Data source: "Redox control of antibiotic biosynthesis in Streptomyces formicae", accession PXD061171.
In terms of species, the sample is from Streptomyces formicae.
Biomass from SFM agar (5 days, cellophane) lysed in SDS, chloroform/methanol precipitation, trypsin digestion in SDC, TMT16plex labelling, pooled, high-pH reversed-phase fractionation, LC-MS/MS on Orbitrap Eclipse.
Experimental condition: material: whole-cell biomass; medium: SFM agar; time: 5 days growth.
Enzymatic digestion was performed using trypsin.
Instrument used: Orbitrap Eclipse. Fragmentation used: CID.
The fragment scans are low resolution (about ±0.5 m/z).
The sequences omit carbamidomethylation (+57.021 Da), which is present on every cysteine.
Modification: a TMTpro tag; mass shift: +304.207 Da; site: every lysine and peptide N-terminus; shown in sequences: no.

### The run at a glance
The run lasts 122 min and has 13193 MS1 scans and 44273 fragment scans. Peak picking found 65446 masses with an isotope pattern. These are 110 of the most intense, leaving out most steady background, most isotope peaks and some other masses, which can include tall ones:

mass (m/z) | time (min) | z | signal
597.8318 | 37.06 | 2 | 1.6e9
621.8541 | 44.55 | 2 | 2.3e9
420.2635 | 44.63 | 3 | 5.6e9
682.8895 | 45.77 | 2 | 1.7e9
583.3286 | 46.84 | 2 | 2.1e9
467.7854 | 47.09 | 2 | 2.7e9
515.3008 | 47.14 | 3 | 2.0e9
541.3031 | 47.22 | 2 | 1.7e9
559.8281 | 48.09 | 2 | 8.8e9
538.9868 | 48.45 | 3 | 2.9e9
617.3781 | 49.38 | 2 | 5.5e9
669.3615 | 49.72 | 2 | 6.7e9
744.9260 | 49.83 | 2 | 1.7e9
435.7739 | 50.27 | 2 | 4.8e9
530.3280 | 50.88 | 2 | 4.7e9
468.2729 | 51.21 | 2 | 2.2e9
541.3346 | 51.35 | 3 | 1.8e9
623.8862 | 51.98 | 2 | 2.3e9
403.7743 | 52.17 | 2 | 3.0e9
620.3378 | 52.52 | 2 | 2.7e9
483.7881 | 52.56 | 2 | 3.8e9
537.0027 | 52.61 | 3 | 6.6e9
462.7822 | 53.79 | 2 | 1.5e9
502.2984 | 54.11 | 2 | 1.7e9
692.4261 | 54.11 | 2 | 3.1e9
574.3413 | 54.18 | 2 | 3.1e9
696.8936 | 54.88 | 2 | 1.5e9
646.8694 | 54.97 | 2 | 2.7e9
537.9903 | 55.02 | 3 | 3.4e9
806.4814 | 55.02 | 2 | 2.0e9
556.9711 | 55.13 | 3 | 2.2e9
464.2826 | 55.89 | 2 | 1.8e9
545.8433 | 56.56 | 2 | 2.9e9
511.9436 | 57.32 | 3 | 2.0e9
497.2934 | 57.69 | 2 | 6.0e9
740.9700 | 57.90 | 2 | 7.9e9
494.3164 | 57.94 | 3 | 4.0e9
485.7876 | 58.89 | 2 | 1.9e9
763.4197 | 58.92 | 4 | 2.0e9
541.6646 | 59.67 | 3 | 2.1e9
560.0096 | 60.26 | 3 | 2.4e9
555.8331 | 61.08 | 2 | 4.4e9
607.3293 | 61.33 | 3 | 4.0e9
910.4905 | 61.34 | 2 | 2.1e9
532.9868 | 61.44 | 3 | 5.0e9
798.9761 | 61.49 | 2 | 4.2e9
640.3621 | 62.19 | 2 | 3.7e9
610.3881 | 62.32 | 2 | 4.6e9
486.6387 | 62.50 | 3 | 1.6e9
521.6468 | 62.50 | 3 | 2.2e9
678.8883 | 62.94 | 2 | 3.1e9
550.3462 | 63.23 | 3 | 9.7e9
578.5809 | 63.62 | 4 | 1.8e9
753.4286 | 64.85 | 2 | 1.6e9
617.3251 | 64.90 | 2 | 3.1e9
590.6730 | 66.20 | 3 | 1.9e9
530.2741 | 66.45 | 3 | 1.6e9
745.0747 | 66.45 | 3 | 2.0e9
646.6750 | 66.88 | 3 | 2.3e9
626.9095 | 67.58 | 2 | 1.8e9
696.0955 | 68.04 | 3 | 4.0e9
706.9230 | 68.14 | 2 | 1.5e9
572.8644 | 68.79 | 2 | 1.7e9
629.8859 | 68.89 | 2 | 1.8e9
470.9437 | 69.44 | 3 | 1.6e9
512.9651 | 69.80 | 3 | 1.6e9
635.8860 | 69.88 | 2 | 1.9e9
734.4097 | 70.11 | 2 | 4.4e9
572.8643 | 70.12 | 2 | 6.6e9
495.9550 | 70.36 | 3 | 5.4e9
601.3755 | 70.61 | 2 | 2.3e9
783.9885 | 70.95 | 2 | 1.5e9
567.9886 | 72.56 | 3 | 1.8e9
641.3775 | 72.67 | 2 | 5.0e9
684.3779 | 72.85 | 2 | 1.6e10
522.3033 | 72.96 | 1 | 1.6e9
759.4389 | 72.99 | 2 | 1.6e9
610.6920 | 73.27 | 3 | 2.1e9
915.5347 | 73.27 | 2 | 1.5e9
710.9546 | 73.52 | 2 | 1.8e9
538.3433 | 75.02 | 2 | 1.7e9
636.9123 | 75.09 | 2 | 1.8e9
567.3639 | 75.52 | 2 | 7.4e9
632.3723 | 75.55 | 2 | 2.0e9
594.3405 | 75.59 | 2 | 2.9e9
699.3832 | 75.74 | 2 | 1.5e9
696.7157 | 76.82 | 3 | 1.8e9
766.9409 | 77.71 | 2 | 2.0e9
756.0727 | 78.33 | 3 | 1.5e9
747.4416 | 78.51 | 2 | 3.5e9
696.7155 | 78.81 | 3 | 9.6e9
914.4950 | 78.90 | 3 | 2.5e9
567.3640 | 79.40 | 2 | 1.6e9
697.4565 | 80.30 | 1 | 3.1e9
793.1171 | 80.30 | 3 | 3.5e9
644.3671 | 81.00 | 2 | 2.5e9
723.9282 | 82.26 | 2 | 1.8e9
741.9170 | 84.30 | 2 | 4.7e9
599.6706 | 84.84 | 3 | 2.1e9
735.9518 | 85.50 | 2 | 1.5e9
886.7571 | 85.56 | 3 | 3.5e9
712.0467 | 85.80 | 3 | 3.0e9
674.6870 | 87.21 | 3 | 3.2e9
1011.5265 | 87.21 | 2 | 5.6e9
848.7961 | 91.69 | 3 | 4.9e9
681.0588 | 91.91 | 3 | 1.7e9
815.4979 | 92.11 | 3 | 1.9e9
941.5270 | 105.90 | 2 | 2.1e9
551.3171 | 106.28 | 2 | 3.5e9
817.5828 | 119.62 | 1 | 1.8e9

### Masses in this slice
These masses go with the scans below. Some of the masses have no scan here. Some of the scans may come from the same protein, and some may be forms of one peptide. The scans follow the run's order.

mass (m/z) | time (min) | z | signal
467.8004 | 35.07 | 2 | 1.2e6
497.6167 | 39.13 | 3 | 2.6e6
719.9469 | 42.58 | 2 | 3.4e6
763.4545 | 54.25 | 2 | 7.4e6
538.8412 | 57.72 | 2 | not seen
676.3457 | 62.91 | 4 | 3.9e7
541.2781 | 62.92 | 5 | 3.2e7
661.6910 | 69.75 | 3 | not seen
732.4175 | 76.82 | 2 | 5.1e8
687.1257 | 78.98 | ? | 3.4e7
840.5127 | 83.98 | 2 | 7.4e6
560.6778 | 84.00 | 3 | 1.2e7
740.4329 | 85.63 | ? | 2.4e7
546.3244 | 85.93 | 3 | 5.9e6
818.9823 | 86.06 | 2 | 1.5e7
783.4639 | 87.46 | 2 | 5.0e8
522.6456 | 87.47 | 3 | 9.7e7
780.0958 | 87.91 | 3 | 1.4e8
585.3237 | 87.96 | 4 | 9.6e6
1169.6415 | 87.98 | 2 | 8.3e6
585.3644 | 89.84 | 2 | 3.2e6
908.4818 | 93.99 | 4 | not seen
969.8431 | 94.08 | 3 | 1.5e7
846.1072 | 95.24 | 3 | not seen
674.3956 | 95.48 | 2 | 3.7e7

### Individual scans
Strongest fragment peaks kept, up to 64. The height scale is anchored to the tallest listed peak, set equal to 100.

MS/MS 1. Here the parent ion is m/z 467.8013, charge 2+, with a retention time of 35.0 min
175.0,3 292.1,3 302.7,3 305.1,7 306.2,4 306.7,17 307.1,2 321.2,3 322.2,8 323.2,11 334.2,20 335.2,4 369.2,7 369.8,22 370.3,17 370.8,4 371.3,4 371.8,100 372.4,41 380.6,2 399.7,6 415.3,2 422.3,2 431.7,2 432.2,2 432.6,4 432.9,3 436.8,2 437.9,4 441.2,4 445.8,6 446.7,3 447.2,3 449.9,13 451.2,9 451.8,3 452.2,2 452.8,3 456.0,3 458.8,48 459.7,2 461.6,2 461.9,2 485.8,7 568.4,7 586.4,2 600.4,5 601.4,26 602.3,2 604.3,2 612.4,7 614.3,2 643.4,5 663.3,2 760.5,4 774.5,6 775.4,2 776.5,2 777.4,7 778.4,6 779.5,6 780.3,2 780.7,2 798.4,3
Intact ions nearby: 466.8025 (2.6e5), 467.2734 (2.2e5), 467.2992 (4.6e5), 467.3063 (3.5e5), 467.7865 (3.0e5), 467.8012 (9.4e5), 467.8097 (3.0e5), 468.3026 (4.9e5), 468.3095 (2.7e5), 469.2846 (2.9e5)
Peak annotations: no ion series assigned
Top candidate: unidentified

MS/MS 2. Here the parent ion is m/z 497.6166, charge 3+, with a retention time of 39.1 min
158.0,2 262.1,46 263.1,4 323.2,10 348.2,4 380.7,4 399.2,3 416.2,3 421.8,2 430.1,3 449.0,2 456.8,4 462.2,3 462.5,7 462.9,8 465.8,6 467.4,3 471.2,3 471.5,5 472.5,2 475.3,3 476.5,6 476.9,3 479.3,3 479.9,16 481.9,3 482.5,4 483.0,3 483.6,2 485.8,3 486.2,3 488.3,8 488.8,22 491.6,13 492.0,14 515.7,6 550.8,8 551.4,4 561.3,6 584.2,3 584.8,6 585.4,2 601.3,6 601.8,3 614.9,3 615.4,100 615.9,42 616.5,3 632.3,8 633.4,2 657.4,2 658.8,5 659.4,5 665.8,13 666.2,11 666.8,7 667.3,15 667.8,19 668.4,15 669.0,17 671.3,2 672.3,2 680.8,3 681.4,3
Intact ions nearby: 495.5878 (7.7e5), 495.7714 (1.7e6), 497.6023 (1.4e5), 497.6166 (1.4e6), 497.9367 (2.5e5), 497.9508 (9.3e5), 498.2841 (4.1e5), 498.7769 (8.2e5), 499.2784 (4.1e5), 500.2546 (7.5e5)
Peak annotations: y2 = 262.1, parent-H2O+++ = 492.0, b8++ = 550.8, y5 = 561.3, b9++ = 615.4, y6 = 632.3, y6 iso1 = 633.4
Top candidate: RNANVAGIESR, 99%

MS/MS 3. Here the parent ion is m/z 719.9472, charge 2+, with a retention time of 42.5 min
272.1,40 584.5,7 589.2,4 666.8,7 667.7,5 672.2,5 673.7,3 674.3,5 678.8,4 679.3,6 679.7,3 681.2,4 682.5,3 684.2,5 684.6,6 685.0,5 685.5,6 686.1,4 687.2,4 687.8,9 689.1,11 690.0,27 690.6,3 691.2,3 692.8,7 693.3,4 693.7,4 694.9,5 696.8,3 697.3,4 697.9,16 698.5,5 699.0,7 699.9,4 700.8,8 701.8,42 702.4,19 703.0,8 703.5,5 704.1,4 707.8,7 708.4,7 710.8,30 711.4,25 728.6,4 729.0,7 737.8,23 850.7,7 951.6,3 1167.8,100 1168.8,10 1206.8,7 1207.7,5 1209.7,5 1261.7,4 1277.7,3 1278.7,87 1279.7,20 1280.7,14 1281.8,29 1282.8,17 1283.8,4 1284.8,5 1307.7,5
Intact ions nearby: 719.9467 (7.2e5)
Peak annotations: y2 = 272.1, y6 = 702.4, parent-H2O++ = 710.8, b1 = 737.8, b2 = 850.7, b3 = 951.6, b5 = 1167.8, b5 iso1 = 1168.8
Top candidate: KITSEPR, 75%

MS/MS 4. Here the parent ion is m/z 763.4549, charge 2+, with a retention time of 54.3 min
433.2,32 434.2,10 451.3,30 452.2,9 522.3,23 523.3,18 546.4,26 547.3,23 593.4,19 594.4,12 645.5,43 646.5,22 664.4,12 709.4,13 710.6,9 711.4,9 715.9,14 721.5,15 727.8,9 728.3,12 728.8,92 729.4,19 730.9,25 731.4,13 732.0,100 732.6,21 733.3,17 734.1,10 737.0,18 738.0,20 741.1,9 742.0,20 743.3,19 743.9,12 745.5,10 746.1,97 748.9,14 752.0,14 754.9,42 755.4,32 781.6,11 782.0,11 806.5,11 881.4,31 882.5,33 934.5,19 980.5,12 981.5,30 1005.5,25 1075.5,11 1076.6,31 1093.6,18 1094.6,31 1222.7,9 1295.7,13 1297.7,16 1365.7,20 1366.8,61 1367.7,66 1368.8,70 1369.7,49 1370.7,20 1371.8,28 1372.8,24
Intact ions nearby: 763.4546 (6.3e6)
Peak annotations: b1 = 433.2, y1 = 451.3, y1 iso1 = 452.2, y2 = 522.3, b2 = 546.4, y3 = 593.4, b3 = 645.5, b3 iso1 = 646.5, y4 = 664.4, y5 = 721.5, parent-NH3++ = 755.4, y6 = 881.4, y7 = 980.5, b8 = 1075.5, y8-NH3 = 1076.6, y8 = 1093.6
Top candidate: QIVCGAAAK, 99%

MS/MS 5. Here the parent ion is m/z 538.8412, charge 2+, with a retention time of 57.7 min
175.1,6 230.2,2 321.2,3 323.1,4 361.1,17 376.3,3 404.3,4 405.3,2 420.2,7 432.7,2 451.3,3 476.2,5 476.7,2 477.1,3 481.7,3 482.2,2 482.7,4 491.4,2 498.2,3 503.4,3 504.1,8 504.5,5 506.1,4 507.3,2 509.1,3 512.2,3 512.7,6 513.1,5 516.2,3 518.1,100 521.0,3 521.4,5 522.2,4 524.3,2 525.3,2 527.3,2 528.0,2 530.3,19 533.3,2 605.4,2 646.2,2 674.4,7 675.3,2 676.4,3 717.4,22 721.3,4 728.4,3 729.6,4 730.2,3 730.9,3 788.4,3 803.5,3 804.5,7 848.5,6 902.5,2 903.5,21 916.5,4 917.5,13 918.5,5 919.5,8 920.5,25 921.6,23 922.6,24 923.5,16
Peak annotations: no ion series assigned
Top candidate: no peptide assigned

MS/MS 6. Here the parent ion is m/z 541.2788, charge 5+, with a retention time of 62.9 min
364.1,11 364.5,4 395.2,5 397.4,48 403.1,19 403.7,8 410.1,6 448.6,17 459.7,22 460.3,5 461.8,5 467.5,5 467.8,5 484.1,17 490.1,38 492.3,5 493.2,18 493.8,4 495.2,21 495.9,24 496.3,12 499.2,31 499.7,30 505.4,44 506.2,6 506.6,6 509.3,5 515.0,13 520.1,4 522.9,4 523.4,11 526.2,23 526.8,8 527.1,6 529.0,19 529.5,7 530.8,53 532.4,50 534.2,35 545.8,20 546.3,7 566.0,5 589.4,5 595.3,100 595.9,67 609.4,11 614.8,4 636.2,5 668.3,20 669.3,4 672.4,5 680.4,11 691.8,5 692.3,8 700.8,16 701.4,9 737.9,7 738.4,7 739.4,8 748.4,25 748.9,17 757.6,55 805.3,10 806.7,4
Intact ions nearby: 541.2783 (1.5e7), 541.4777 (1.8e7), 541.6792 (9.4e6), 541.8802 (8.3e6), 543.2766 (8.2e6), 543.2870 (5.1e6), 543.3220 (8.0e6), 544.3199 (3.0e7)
Peak annotations: y7++ = 459.7, y8++ = 495.2, y14+++ = 526.2, y9++ = 545.8, y10++ = 595.3, y5 = 668.3, y5 iso1 = 669.3, y12++ = 680.4, b11++ = 700.8, y13++ = 737.9, b12-H2O++ = 748.4, b12++ = 757.6, y6 = 805.3
Top candidate: LHGSENQGTDGLVTAIHGSYWR, 90%

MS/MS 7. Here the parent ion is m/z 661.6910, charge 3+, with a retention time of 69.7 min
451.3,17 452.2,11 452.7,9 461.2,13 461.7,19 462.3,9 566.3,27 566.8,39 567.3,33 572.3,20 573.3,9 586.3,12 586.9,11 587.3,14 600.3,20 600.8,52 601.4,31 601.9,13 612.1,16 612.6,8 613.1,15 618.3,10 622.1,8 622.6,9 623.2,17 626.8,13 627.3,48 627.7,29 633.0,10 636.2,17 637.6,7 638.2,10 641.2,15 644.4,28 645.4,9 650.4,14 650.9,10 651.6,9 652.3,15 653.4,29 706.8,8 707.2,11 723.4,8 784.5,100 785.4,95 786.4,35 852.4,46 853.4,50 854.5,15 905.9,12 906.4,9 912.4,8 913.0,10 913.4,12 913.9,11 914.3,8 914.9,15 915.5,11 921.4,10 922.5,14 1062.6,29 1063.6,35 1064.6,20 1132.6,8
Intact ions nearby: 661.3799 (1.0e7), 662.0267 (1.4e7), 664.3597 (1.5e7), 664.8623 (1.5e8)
Peak annotations: y8++ = 461.7, y10++ = 566.8, y5 = 572.3, y5 iso1 = 573.3, b8++ = 600.3, b3 = 652.3, b10++ = 706.8, b4 = 723.4, y7 = 784.5, b5 = 852.4, y8 = 921.4, b7 = 1062.6
Top candidate: AFEAEPLHPDGNLIR, 90%

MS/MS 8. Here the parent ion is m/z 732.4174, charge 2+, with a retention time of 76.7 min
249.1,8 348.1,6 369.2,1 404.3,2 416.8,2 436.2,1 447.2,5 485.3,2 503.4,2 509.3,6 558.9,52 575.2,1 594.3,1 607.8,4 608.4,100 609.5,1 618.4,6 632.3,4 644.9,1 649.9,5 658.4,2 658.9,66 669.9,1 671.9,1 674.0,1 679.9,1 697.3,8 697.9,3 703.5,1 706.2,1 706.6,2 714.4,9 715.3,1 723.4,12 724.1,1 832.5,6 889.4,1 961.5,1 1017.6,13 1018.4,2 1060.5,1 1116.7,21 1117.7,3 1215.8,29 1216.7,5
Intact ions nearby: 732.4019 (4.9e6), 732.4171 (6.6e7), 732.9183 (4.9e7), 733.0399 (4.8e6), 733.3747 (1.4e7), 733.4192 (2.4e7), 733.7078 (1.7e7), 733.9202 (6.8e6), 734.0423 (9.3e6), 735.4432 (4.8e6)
Peak annotations: y2 = 249.1, y3 = 348.1, y4 = 447.2, b2 = 503.4, b3 = 618.4, y6 = 632.3, b4-NH3 = 714.4, parent-H2O++ = 723.4, b5 = 832.5, b7 = 1017.6, b7 iso1 = 1018.4, b8 = 1116.7, b8 iso1 = 1117.7, b9 = 1215.8, b9 iso1 = 1216.7
Top candidate: VVDITGQVVTE, 99%

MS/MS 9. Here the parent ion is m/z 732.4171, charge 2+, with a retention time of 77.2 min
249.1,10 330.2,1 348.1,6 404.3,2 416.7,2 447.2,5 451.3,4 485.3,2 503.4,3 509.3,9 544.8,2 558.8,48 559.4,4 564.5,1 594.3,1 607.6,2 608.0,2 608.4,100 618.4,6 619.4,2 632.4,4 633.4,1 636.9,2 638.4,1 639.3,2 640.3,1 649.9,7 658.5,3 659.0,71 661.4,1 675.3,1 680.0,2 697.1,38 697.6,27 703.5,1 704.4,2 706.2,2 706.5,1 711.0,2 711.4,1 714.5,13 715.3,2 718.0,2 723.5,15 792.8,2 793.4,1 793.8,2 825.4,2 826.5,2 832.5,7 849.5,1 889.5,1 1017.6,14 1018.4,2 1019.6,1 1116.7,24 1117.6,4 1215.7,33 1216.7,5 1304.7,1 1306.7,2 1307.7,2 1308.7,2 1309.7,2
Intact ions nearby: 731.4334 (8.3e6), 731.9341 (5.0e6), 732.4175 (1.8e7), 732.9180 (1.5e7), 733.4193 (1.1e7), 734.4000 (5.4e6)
Same precursor as scan 8. Shared peaks include scan 8's b5, b7, b8, b9, y2, y3, y4 and y6.
Peak annotations: y2 = 249.1, y3 = 348.1, y4 = 447.2, b2 = 503.4, b3 = 618.4, b3 iso1 = 619.4, y6 = 632.4, y6 iso1 = 633.4, b4-NH3 = 714.5, parent-H2O++ = 723.5, b5 = 832.5, b7 = 1017.6, b7 iso1 = 1018.4, b8 = 1116.7, b8 iso1 = 1117.6, b9 = 1215.7, b9 iso1 = 1216.7
Top candidate: VVDITGQVVTE, 99%

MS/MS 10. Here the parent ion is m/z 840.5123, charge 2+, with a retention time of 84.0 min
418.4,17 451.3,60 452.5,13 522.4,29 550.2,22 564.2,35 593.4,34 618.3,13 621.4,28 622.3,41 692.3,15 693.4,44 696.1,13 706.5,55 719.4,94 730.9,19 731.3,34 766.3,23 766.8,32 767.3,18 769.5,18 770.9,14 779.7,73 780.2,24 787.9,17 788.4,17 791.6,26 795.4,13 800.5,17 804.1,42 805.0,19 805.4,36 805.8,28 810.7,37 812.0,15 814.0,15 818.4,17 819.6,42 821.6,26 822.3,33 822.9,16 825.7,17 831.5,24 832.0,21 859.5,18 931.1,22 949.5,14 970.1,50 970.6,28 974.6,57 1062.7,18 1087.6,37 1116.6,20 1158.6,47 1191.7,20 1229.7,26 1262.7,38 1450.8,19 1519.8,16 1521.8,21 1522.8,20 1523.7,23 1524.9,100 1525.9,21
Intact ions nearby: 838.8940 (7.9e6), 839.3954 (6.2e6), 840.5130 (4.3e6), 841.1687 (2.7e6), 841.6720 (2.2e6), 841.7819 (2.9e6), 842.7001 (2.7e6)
Peak annotations: b1 = 418.4, y1 = 451.3, y1 iso1 = 452.5, y2 = 522.4, y3 = 593.4, b3 = 618.3, y4 = 706.5, b4 = 731.3, y5 = 821.6, b5 = 859.5, y6 = 949.5, b6 = 974.6, y7 = 1062.7, b7 = 1087.6, b8 = 1158.6, y8 = 1191.7, b9 = 1229.7, y9 = 1262.7
Top candidate: LAELQDLAAK, 99%

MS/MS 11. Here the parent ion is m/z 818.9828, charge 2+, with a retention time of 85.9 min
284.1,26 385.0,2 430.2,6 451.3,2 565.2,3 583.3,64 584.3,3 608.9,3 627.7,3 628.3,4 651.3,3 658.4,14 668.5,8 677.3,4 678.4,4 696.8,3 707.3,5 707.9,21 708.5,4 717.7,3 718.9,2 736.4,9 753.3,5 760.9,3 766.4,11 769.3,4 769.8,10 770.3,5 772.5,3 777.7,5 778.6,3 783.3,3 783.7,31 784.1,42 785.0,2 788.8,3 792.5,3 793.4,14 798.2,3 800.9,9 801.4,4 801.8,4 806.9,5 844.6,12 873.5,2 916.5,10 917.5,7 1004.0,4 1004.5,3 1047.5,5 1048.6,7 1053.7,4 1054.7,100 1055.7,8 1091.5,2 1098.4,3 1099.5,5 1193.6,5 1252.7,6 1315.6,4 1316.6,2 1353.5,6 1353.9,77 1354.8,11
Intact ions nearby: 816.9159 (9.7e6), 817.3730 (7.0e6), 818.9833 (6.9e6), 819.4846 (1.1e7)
Peak annotations: y3 = 284.1, y6-H2O = 565.2, y6 = 583.3, y6 iso1 = 584.3, y8 = 793.4, b6 = 844.6, b8 = 1054.7, b8 iso1 = 1055.7, y11 = 1091.5, b10 = 1252.7, b11 = 1353.9, b11 iso1 = 1354.8
Top candidate: AGIGQLPIPTTPPA, 80%

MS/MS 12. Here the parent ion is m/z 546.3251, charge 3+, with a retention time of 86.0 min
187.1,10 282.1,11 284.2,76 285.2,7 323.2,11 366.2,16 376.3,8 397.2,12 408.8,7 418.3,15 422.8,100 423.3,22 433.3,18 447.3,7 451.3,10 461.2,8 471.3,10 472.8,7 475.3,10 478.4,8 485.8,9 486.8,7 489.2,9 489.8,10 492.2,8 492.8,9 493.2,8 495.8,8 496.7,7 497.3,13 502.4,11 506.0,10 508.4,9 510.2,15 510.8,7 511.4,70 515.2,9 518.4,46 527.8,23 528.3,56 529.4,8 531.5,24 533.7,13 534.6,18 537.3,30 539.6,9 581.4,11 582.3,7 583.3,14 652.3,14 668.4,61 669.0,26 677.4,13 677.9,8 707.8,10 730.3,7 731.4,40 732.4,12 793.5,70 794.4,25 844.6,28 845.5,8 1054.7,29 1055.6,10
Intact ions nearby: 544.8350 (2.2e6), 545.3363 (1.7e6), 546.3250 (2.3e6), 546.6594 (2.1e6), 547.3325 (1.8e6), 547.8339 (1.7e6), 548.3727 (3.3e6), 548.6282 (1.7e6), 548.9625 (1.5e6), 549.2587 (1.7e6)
Peak annotations: y2 = 187.1, y3 = 284.2, b1 = 376.3, b6++ = 422.8, b2 = 433.3, b7++ = 471.3, a3 = 518.4, b8++ = 527.8, y6 = 583.3, b11-H2O++ = 668.4, b11++ = 677.4, b5 = 731.4, b5 iso1 = 732.4, y8 = 793.5, y8 iso1 = 794.4, b6 = 844.6, b6 iso1 = 845.5, b8 = 1054.7, b8 iso1 = 1055.6
Top candidate: AGIGQLPIPTTPPA, 99%

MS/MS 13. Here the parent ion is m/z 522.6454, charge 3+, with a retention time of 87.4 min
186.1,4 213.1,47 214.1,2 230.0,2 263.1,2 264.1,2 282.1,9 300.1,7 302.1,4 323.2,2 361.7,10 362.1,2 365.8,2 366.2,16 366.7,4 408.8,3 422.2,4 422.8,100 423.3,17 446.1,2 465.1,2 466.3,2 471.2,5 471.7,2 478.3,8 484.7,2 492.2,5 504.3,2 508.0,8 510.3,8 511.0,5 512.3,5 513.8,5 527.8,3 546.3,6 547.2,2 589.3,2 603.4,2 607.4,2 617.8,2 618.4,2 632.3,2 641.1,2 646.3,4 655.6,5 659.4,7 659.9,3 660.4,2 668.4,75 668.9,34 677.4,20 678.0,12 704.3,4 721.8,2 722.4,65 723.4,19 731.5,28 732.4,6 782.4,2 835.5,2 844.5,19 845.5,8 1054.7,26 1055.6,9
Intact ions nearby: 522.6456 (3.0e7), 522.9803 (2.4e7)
Against scan 12, the neutral mass is about 71.04 Da lighter. Recurring here: that scan's b5, b6, b6++, b8, b8++ and b11++. Shifted by that mass: scan 12's y3 to 213.1 (y2 here), y6 to 512.3 (y5 here), y8 to 722.4 (y7 here).
Peak annotations: y2 = 213.1, b5++ = 366.2, b6++ = 422.8, y5 = 512.3, b8++ = 527.8, b3 = 546.3, b3 iso1 = 547.2, b4 = 603.4, y6-H2O = 607.4, b11-H2O++ = 668.4, b11++ = 677.4, y7 = 722.4, y7 iso1 = 723.4, b5 = 731.5, b5 iso1 = 732.4, y8 = 835.5, b6 = 844.5, b6 iso1 = 845.5, b8 = 1054.7, b8 iso1 = 1055.6
Top candidate: AGIGQLPIPTTPP, 99%

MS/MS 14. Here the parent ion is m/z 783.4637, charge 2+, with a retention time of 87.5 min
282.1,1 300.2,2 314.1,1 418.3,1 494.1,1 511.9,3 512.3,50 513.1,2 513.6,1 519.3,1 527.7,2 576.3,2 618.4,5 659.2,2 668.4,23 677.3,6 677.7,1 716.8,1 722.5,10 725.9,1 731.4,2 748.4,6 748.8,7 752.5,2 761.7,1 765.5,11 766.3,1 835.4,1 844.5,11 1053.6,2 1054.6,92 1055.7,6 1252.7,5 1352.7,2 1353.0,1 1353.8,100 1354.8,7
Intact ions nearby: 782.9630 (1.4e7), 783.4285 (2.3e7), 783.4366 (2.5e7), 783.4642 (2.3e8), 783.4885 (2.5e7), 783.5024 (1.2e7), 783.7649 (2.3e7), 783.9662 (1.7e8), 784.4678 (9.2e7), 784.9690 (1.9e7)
The same neutral mass as scan 13, at another charge and at about the same time. Shared peaks include that scan's b5, b6, b8, y5 and y7.
Peak annotations: y5 = 512.3, y5 iso1 = 513.1, y7 = 722.5, b5 = 731.4, b6 = 844.5, b8 = 1054.6, b8 iso1 = 1055.7, b10 = 1252.7, b11 = 1353.8, b11 iso1 = 1354.8
Top candidate: AGIGQLPIPTTPP, 90%

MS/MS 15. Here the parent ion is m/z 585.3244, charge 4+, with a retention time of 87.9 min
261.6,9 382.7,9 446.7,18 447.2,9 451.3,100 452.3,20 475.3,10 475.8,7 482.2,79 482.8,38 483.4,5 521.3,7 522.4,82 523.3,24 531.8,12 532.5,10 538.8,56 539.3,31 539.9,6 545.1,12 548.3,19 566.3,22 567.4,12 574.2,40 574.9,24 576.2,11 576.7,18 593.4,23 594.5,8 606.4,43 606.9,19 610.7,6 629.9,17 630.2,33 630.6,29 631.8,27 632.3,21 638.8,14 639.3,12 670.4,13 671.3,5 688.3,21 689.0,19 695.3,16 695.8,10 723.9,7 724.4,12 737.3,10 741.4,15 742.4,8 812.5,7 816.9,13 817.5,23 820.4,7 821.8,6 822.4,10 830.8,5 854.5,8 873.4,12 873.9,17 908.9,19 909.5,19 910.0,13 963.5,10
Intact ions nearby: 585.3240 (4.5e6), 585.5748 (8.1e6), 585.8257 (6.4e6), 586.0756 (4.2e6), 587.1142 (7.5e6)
Relative to scan 10, this peptide measures about 658.26 Da heavier. The peaks in common include that scan's y1, y2 and y3.
Peak annotations: y1 = 451.3, y1 iso1 = 452.3, y6++ = 475.3, b6++ = 482.2, y2 = 522.4, y2 iso1 = 523.3, b7++ = 538.8, b8++ = 574.2, y3 = 593.4, y3 iso1 = 594.5, y9++ = 632.3, b9++ = 638.8, y10++ or y4-H2O = 688.3, b10++ = 695.3, y11++ = 724.4, b12++ = 816.9, b13++ = 873.4, b14++ = 908.9, b6 = 963.5
Top candidate: QSDEQALAELQDLAAK, 99%

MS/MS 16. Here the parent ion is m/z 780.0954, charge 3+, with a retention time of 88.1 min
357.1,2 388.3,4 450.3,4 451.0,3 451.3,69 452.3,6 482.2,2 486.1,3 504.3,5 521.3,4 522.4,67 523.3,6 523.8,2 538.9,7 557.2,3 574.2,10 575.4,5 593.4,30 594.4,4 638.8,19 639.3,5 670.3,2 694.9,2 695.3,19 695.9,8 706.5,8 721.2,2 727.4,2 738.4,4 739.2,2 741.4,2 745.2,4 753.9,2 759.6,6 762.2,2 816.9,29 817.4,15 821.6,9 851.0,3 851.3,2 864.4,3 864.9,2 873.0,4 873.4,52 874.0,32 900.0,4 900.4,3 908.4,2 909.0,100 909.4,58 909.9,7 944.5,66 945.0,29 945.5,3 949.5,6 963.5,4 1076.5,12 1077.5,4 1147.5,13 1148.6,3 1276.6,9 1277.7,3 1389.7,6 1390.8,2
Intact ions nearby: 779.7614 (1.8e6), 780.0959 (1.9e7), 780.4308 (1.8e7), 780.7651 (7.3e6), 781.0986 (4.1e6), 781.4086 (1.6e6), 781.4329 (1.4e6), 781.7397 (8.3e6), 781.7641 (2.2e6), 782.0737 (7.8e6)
Same neutral mass as scan 15, in a different charge state and at about the same time. Recurring here: that scan's b9++, b10++, b12++, b13++, b14++, y1, y2 and y3.
Peak annotations: y1 = 451.3, y1 iso1 = 452.3, y2-H2O = 504.3, y2 = 522.4, y2 iso1 = 523.3, b8++ = 574.2, y3 = 593.4, y3 iso1 = 594.4, b9++ = 638.8, b10++ = 695.3, y4 = 706.5, b11++ = 759.6, b12++ = 816.9, y5 = 821.6, b13++ = 873.4, b14-H2O++ = 900.0, b14++ = 909.0, b15++ = 944.5, y6 = 949.5, b6 = 963.5, b7 = 1076.5, b7 iso1 = 1077.5, b8 = 1147.5, b8 iso1 = 1148.6, b9 = 1276.6, b9 iso1 = 1277.7, b10 = 1389.7, b10 iso1 = 1390.8
Top candidate: QSDEQALAELQDLAAK, 99%

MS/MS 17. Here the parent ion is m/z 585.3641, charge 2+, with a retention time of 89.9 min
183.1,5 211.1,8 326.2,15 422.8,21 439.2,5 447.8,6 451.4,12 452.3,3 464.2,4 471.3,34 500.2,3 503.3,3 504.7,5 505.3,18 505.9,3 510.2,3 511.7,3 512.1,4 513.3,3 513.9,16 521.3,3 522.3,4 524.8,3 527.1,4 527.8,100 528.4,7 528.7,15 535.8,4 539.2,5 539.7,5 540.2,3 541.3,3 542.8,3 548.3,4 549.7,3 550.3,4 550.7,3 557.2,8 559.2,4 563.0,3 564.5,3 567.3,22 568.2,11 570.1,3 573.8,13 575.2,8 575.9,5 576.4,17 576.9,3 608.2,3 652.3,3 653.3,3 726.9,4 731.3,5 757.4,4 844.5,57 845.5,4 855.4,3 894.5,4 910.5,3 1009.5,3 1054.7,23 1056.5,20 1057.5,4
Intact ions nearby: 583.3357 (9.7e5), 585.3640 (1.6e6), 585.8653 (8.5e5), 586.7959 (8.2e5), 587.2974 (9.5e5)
Relative to scan 14, the neutral mass is about 396.20 Da lighter. Shared peaks include that scan's b6 and b8. Shifted by that mass: scan 14's y7 to 326.2 (y3 here).
Peak annotations: y2-H2O = 211.1, y3 = 326.2, y4 = 439.2, b3-H2O = 528.4, y5-NH3 = 550.3, y5 = 567.3, y5 iso1 = 568.2, parent-H2O++ = 576.4, b6 = 844.5, b6 iso1 = 845.5, b8 = 1054.7
Top candidate: AGIGQLPIP, 99%

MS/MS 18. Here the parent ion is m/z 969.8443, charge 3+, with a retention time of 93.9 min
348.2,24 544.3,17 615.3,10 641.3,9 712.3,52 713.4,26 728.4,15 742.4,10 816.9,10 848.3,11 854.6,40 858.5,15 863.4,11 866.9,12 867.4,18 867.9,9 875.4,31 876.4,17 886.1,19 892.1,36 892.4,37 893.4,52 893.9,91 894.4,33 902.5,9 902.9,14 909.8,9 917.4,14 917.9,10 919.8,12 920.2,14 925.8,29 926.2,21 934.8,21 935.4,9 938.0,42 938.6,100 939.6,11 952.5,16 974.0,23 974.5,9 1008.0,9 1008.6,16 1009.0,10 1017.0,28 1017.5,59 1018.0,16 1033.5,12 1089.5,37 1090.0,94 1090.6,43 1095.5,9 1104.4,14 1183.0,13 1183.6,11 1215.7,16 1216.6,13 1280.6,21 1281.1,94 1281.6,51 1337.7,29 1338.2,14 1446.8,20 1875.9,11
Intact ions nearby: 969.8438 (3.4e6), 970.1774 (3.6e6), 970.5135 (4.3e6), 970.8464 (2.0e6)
Peak annotations: y3 = 348.2, y5 = 544.3, y6 = 615.3, y7 = 712.3, y7 iso1 = 713.4, b13++ = 816.9, b14++ = 867.4, y8 = 875.4, y8 iso1 = 876.4, b15-H2O++ = 893.4, b15++ = 902.9, b16++ = 938.0, b17++ = 974.0, b18-H2O++ = 1008.0, b18++ = 1017.0, y10 = 1033.5, b19-H2O++ = 1089.5, y11 = 1104.4, b21++ = 1183.0, b9 = 1215.7, b9 iso1 = 1216.6, b23++ = 1281.1, b24++ = 1337.7
Top candidate: VVDITGQVVTEDATAAASYPAPVITD, 90%

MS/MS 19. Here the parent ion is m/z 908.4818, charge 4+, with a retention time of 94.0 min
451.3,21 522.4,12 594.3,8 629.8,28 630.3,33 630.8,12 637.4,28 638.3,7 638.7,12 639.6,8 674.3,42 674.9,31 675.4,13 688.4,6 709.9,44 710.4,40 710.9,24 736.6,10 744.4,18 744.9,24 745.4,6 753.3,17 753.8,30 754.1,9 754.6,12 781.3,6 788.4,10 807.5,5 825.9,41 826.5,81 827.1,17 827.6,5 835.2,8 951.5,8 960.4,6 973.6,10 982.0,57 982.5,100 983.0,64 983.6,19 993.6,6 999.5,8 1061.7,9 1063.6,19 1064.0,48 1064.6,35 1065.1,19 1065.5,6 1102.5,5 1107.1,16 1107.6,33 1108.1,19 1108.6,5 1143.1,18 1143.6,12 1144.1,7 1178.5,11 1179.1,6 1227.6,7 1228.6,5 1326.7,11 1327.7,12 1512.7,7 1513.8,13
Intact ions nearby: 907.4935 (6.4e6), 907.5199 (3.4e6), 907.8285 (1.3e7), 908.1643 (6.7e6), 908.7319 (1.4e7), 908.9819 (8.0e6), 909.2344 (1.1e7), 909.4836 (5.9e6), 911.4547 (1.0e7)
Peak annotations: y1 = 451.3, y2 = 522.4, y3 = 637.4, y3 iso1 = 638.3, b4 = 688.4, b12++ = 709.9, y4 = 736.6, y5 = 807.5, y16++ = 982.5, y7 = 993.6, y17++ = 1064.0, b19-H2O++ = 1064.6, y18++ = 1107.6, y19++ = 1143.1, y20++ = 1178.5, y27-H2O++ = 1512.7
Top candidate: GQVVTEDATAAASYPAPVITDIYGEAVDAK, 90%

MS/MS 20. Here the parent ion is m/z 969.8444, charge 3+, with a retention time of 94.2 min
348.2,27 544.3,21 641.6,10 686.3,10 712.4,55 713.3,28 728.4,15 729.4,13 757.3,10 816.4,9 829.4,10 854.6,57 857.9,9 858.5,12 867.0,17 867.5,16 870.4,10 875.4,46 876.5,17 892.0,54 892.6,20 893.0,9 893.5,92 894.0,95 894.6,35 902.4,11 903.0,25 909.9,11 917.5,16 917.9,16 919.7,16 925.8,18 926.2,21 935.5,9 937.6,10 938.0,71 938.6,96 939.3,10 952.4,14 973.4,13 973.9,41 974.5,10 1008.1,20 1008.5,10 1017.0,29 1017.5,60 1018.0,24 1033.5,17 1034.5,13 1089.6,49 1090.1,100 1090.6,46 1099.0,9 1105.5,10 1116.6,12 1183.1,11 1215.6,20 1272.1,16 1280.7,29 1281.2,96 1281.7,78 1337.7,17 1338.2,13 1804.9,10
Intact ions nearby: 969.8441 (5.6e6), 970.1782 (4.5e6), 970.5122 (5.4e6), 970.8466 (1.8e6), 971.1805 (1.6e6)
The same precursor as scan 18 and at about the same time. Recurring here: scan 18's b21++, b23++, b24++, y3, y5, y7, y8 and y10.
Peak annotations: y3 = 348.2, y5 = 544.3, y7 = 712.4, y7 iso1 = 713.3, b13++ = 816.4, b14++ = 867.0, y8 = 875.4, y8 iso1 = 876.5, b15-H2O++ = 893.5, b15++ = 903.0, b16++ = 938.0, b17++ = 973.9, b18-H2O++ = 1008.1, b18++ = 1017.0, y10 = 1033.5, y10 iso1 = 1034.5, b19-H2O++ = 1089.6, b19++ = 1099.0, b8 = 1116.6, b21++ = 1183.1, b9 = 1215.6, b23++ = 1280.7, b24++ = 1337.7
Top candidate: VVDITGQVVTEDATAAASYPAPVITD, 90%

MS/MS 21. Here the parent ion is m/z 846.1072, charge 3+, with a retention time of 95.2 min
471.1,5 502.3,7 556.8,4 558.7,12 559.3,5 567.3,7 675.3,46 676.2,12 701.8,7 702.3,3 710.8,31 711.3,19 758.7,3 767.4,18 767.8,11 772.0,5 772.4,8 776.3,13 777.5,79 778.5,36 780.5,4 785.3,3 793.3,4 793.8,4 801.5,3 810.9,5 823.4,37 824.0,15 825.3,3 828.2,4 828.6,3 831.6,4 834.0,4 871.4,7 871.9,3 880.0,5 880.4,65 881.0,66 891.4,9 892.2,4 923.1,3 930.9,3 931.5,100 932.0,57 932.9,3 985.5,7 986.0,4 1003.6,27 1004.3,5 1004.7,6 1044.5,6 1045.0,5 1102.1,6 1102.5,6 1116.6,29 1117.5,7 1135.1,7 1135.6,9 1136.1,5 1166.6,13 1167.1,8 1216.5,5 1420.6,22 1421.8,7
Peak annotations: b7++ = 558.7, b2 = 567.3, y5 = 675.3, y5 iso1 = 676.2, y9++ = 710.8, y10++ = 767.4, y6 = 776.3, b4 = 777.5, b4 iso1 = 778.5, b9++ = 823.4, y12++ = 880.4, y7 = 891.4, y7 iso1 = 892.2, b11++ = 931.5, b6 = 1003.6, b13++ = 1044.5, b14++ = 1102.1, b7 = 1116.6, b7 iso1 = 1117.5, b15++ = 1166.6, y9 = 1420.6, y9 iso1 = 1421.8
Top candidate: DFPLPELPKDTPEDEW, 99%

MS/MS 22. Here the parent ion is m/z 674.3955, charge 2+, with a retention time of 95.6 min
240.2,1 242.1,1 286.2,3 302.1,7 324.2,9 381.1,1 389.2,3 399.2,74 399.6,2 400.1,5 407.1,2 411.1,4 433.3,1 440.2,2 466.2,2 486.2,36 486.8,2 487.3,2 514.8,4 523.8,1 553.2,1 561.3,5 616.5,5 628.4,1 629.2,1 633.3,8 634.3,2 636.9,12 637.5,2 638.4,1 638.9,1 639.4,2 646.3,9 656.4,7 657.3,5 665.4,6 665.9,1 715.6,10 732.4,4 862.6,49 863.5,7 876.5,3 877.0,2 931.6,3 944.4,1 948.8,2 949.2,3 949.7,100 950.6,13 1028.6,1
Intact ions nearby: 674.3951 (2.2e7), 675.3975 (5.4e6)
Peak annotations: y3 = 302.1, y4 = 399.2, y5 = 486.2, b3 = 616.5, y6 = 633.3, y6 iso1 = 634.3, parent-H2O++ = 665.4, b4 = 715.6, y7 = 732.4, b5 = 862.6, b5 iso1 = 863.5, b6-H2O = 931.6, b6 = 949.7, b6 iso1 = 950.6
Top candidate: VLVVFSPPEG, 99%

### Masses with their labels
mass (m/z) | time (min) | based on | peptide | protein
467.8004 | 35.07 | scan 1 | not assigned | -
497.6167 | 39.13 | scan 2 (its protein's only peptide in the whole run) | RNANVAGIESR | Transcriptional regulator, TetR family (A0A291QFX1) (rests on one peptide)
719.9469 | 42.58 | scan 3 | KITSEPR (uncertain) | Uncharacterized protein (A0A291QIZ3), if the peptide is right
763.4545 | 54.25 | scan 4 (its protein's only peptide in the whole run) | QIVCGAAAK | Purple acid phosphatase (A0A291QLD8) (rests on one peptide)
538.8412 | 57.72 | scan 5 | not assigned | -
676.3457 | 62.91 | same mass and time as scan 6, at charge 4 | LHGSENQGTDGLVTAIHGSYWR | Uncharacterized protein (A0A291QIZ3)
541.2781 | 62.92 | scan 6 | LHGSENQGTDGLVTAIHGSYWR | Uncharacterized protein (A0A291QIZ3)
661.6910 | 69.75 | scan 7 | AFEAEPLHPDGNLIR | Xanthine dehydrogenase, molybdenum binding subunit (A0A291Q9C1)
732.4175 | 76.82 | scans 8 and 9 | VVDITGQVVTE | Uncharacterized protein (A0A291QIZ3)
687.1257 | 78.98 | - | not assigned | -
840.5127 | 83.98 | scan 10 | LAELQDLAAK | Uncharacterized protein (A0A291QIZ3)
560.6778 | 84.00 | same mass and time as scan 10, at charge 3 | LAELQDLAAK | Uncharacterized protein (A0A291QIZ3)
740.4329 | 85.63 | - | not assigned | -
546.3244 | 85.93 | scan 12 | AGIGQLPIPTTPPA | Uncharacterized protein (A0A291QIZ3)
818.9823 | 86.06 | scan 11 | AGIGQLPIPTTPPA (uncertain) | Uncharacterized protein (A0A291QIZ3), if the peptide is right
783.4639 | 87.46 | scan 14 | AGIGQLPIPTTPP | Uncharacterized protein (A0A291QIZ3)
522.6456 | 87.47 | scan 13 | AGIGQLPIPTTPP | Uncharacterized protein (A0A291QIZ3)
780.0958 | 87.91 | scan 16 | QSDEQALAELQDLAAK | Uncharacterized protein (A0A291QIZ3)
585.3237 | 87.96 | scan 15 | QSDEQALAELQDLAAK | Uncharacterized protein (A0A291QIZ3)
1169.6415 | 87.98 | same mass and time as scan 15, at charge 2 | QSDEQALAELQDLAAK | Uncharacterized protein (A0A291QIZ3)
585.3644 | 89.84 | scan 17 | AGIGQLPIP | Uncharacterized protein (A0A291QIZ3)
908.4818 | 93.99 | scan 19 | GQVVTEDATAAASYPAPVITDIYGEAVDAK | Uncharacterized protein (A0A291QIZ3)
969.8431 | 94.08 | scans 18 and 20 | VVDITGQVVTEDATAAASYPAPVITD | Uncharacterized protein (A0A291QIZ3)
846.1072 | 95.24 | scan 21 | DFPLPELPKDTPEDEW | Xanthine dehydrogenase, molybdenum binding subunit (A0A291Q9C1)
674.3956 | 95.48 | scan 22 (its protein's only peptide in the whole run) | VLVVFSPPEG | Cupin type-2 domain-containing protein (A0A291QC31) (rests on one peptide)

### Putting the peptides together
- Scans 6, 8, 9, 10, 12, 13, 14, 15, 16, 17, 18, 19 and 20: 9 peptides of Uncharacterized protein (KY5_6405c, A0A291QIZ3). These scans cover residues 34-55, 90-105, 143-177 and 253-266 of its 269 residues. Scans 3 and 11 may belong here too.
- Scans 7 and 21: 2 peptides of Xanthine dehydrogenase, molybdenum binding subunit (KY5_3098c, A0A291Q9C1). These scans cover residues 152-166 and 424-439 of its 769 residues.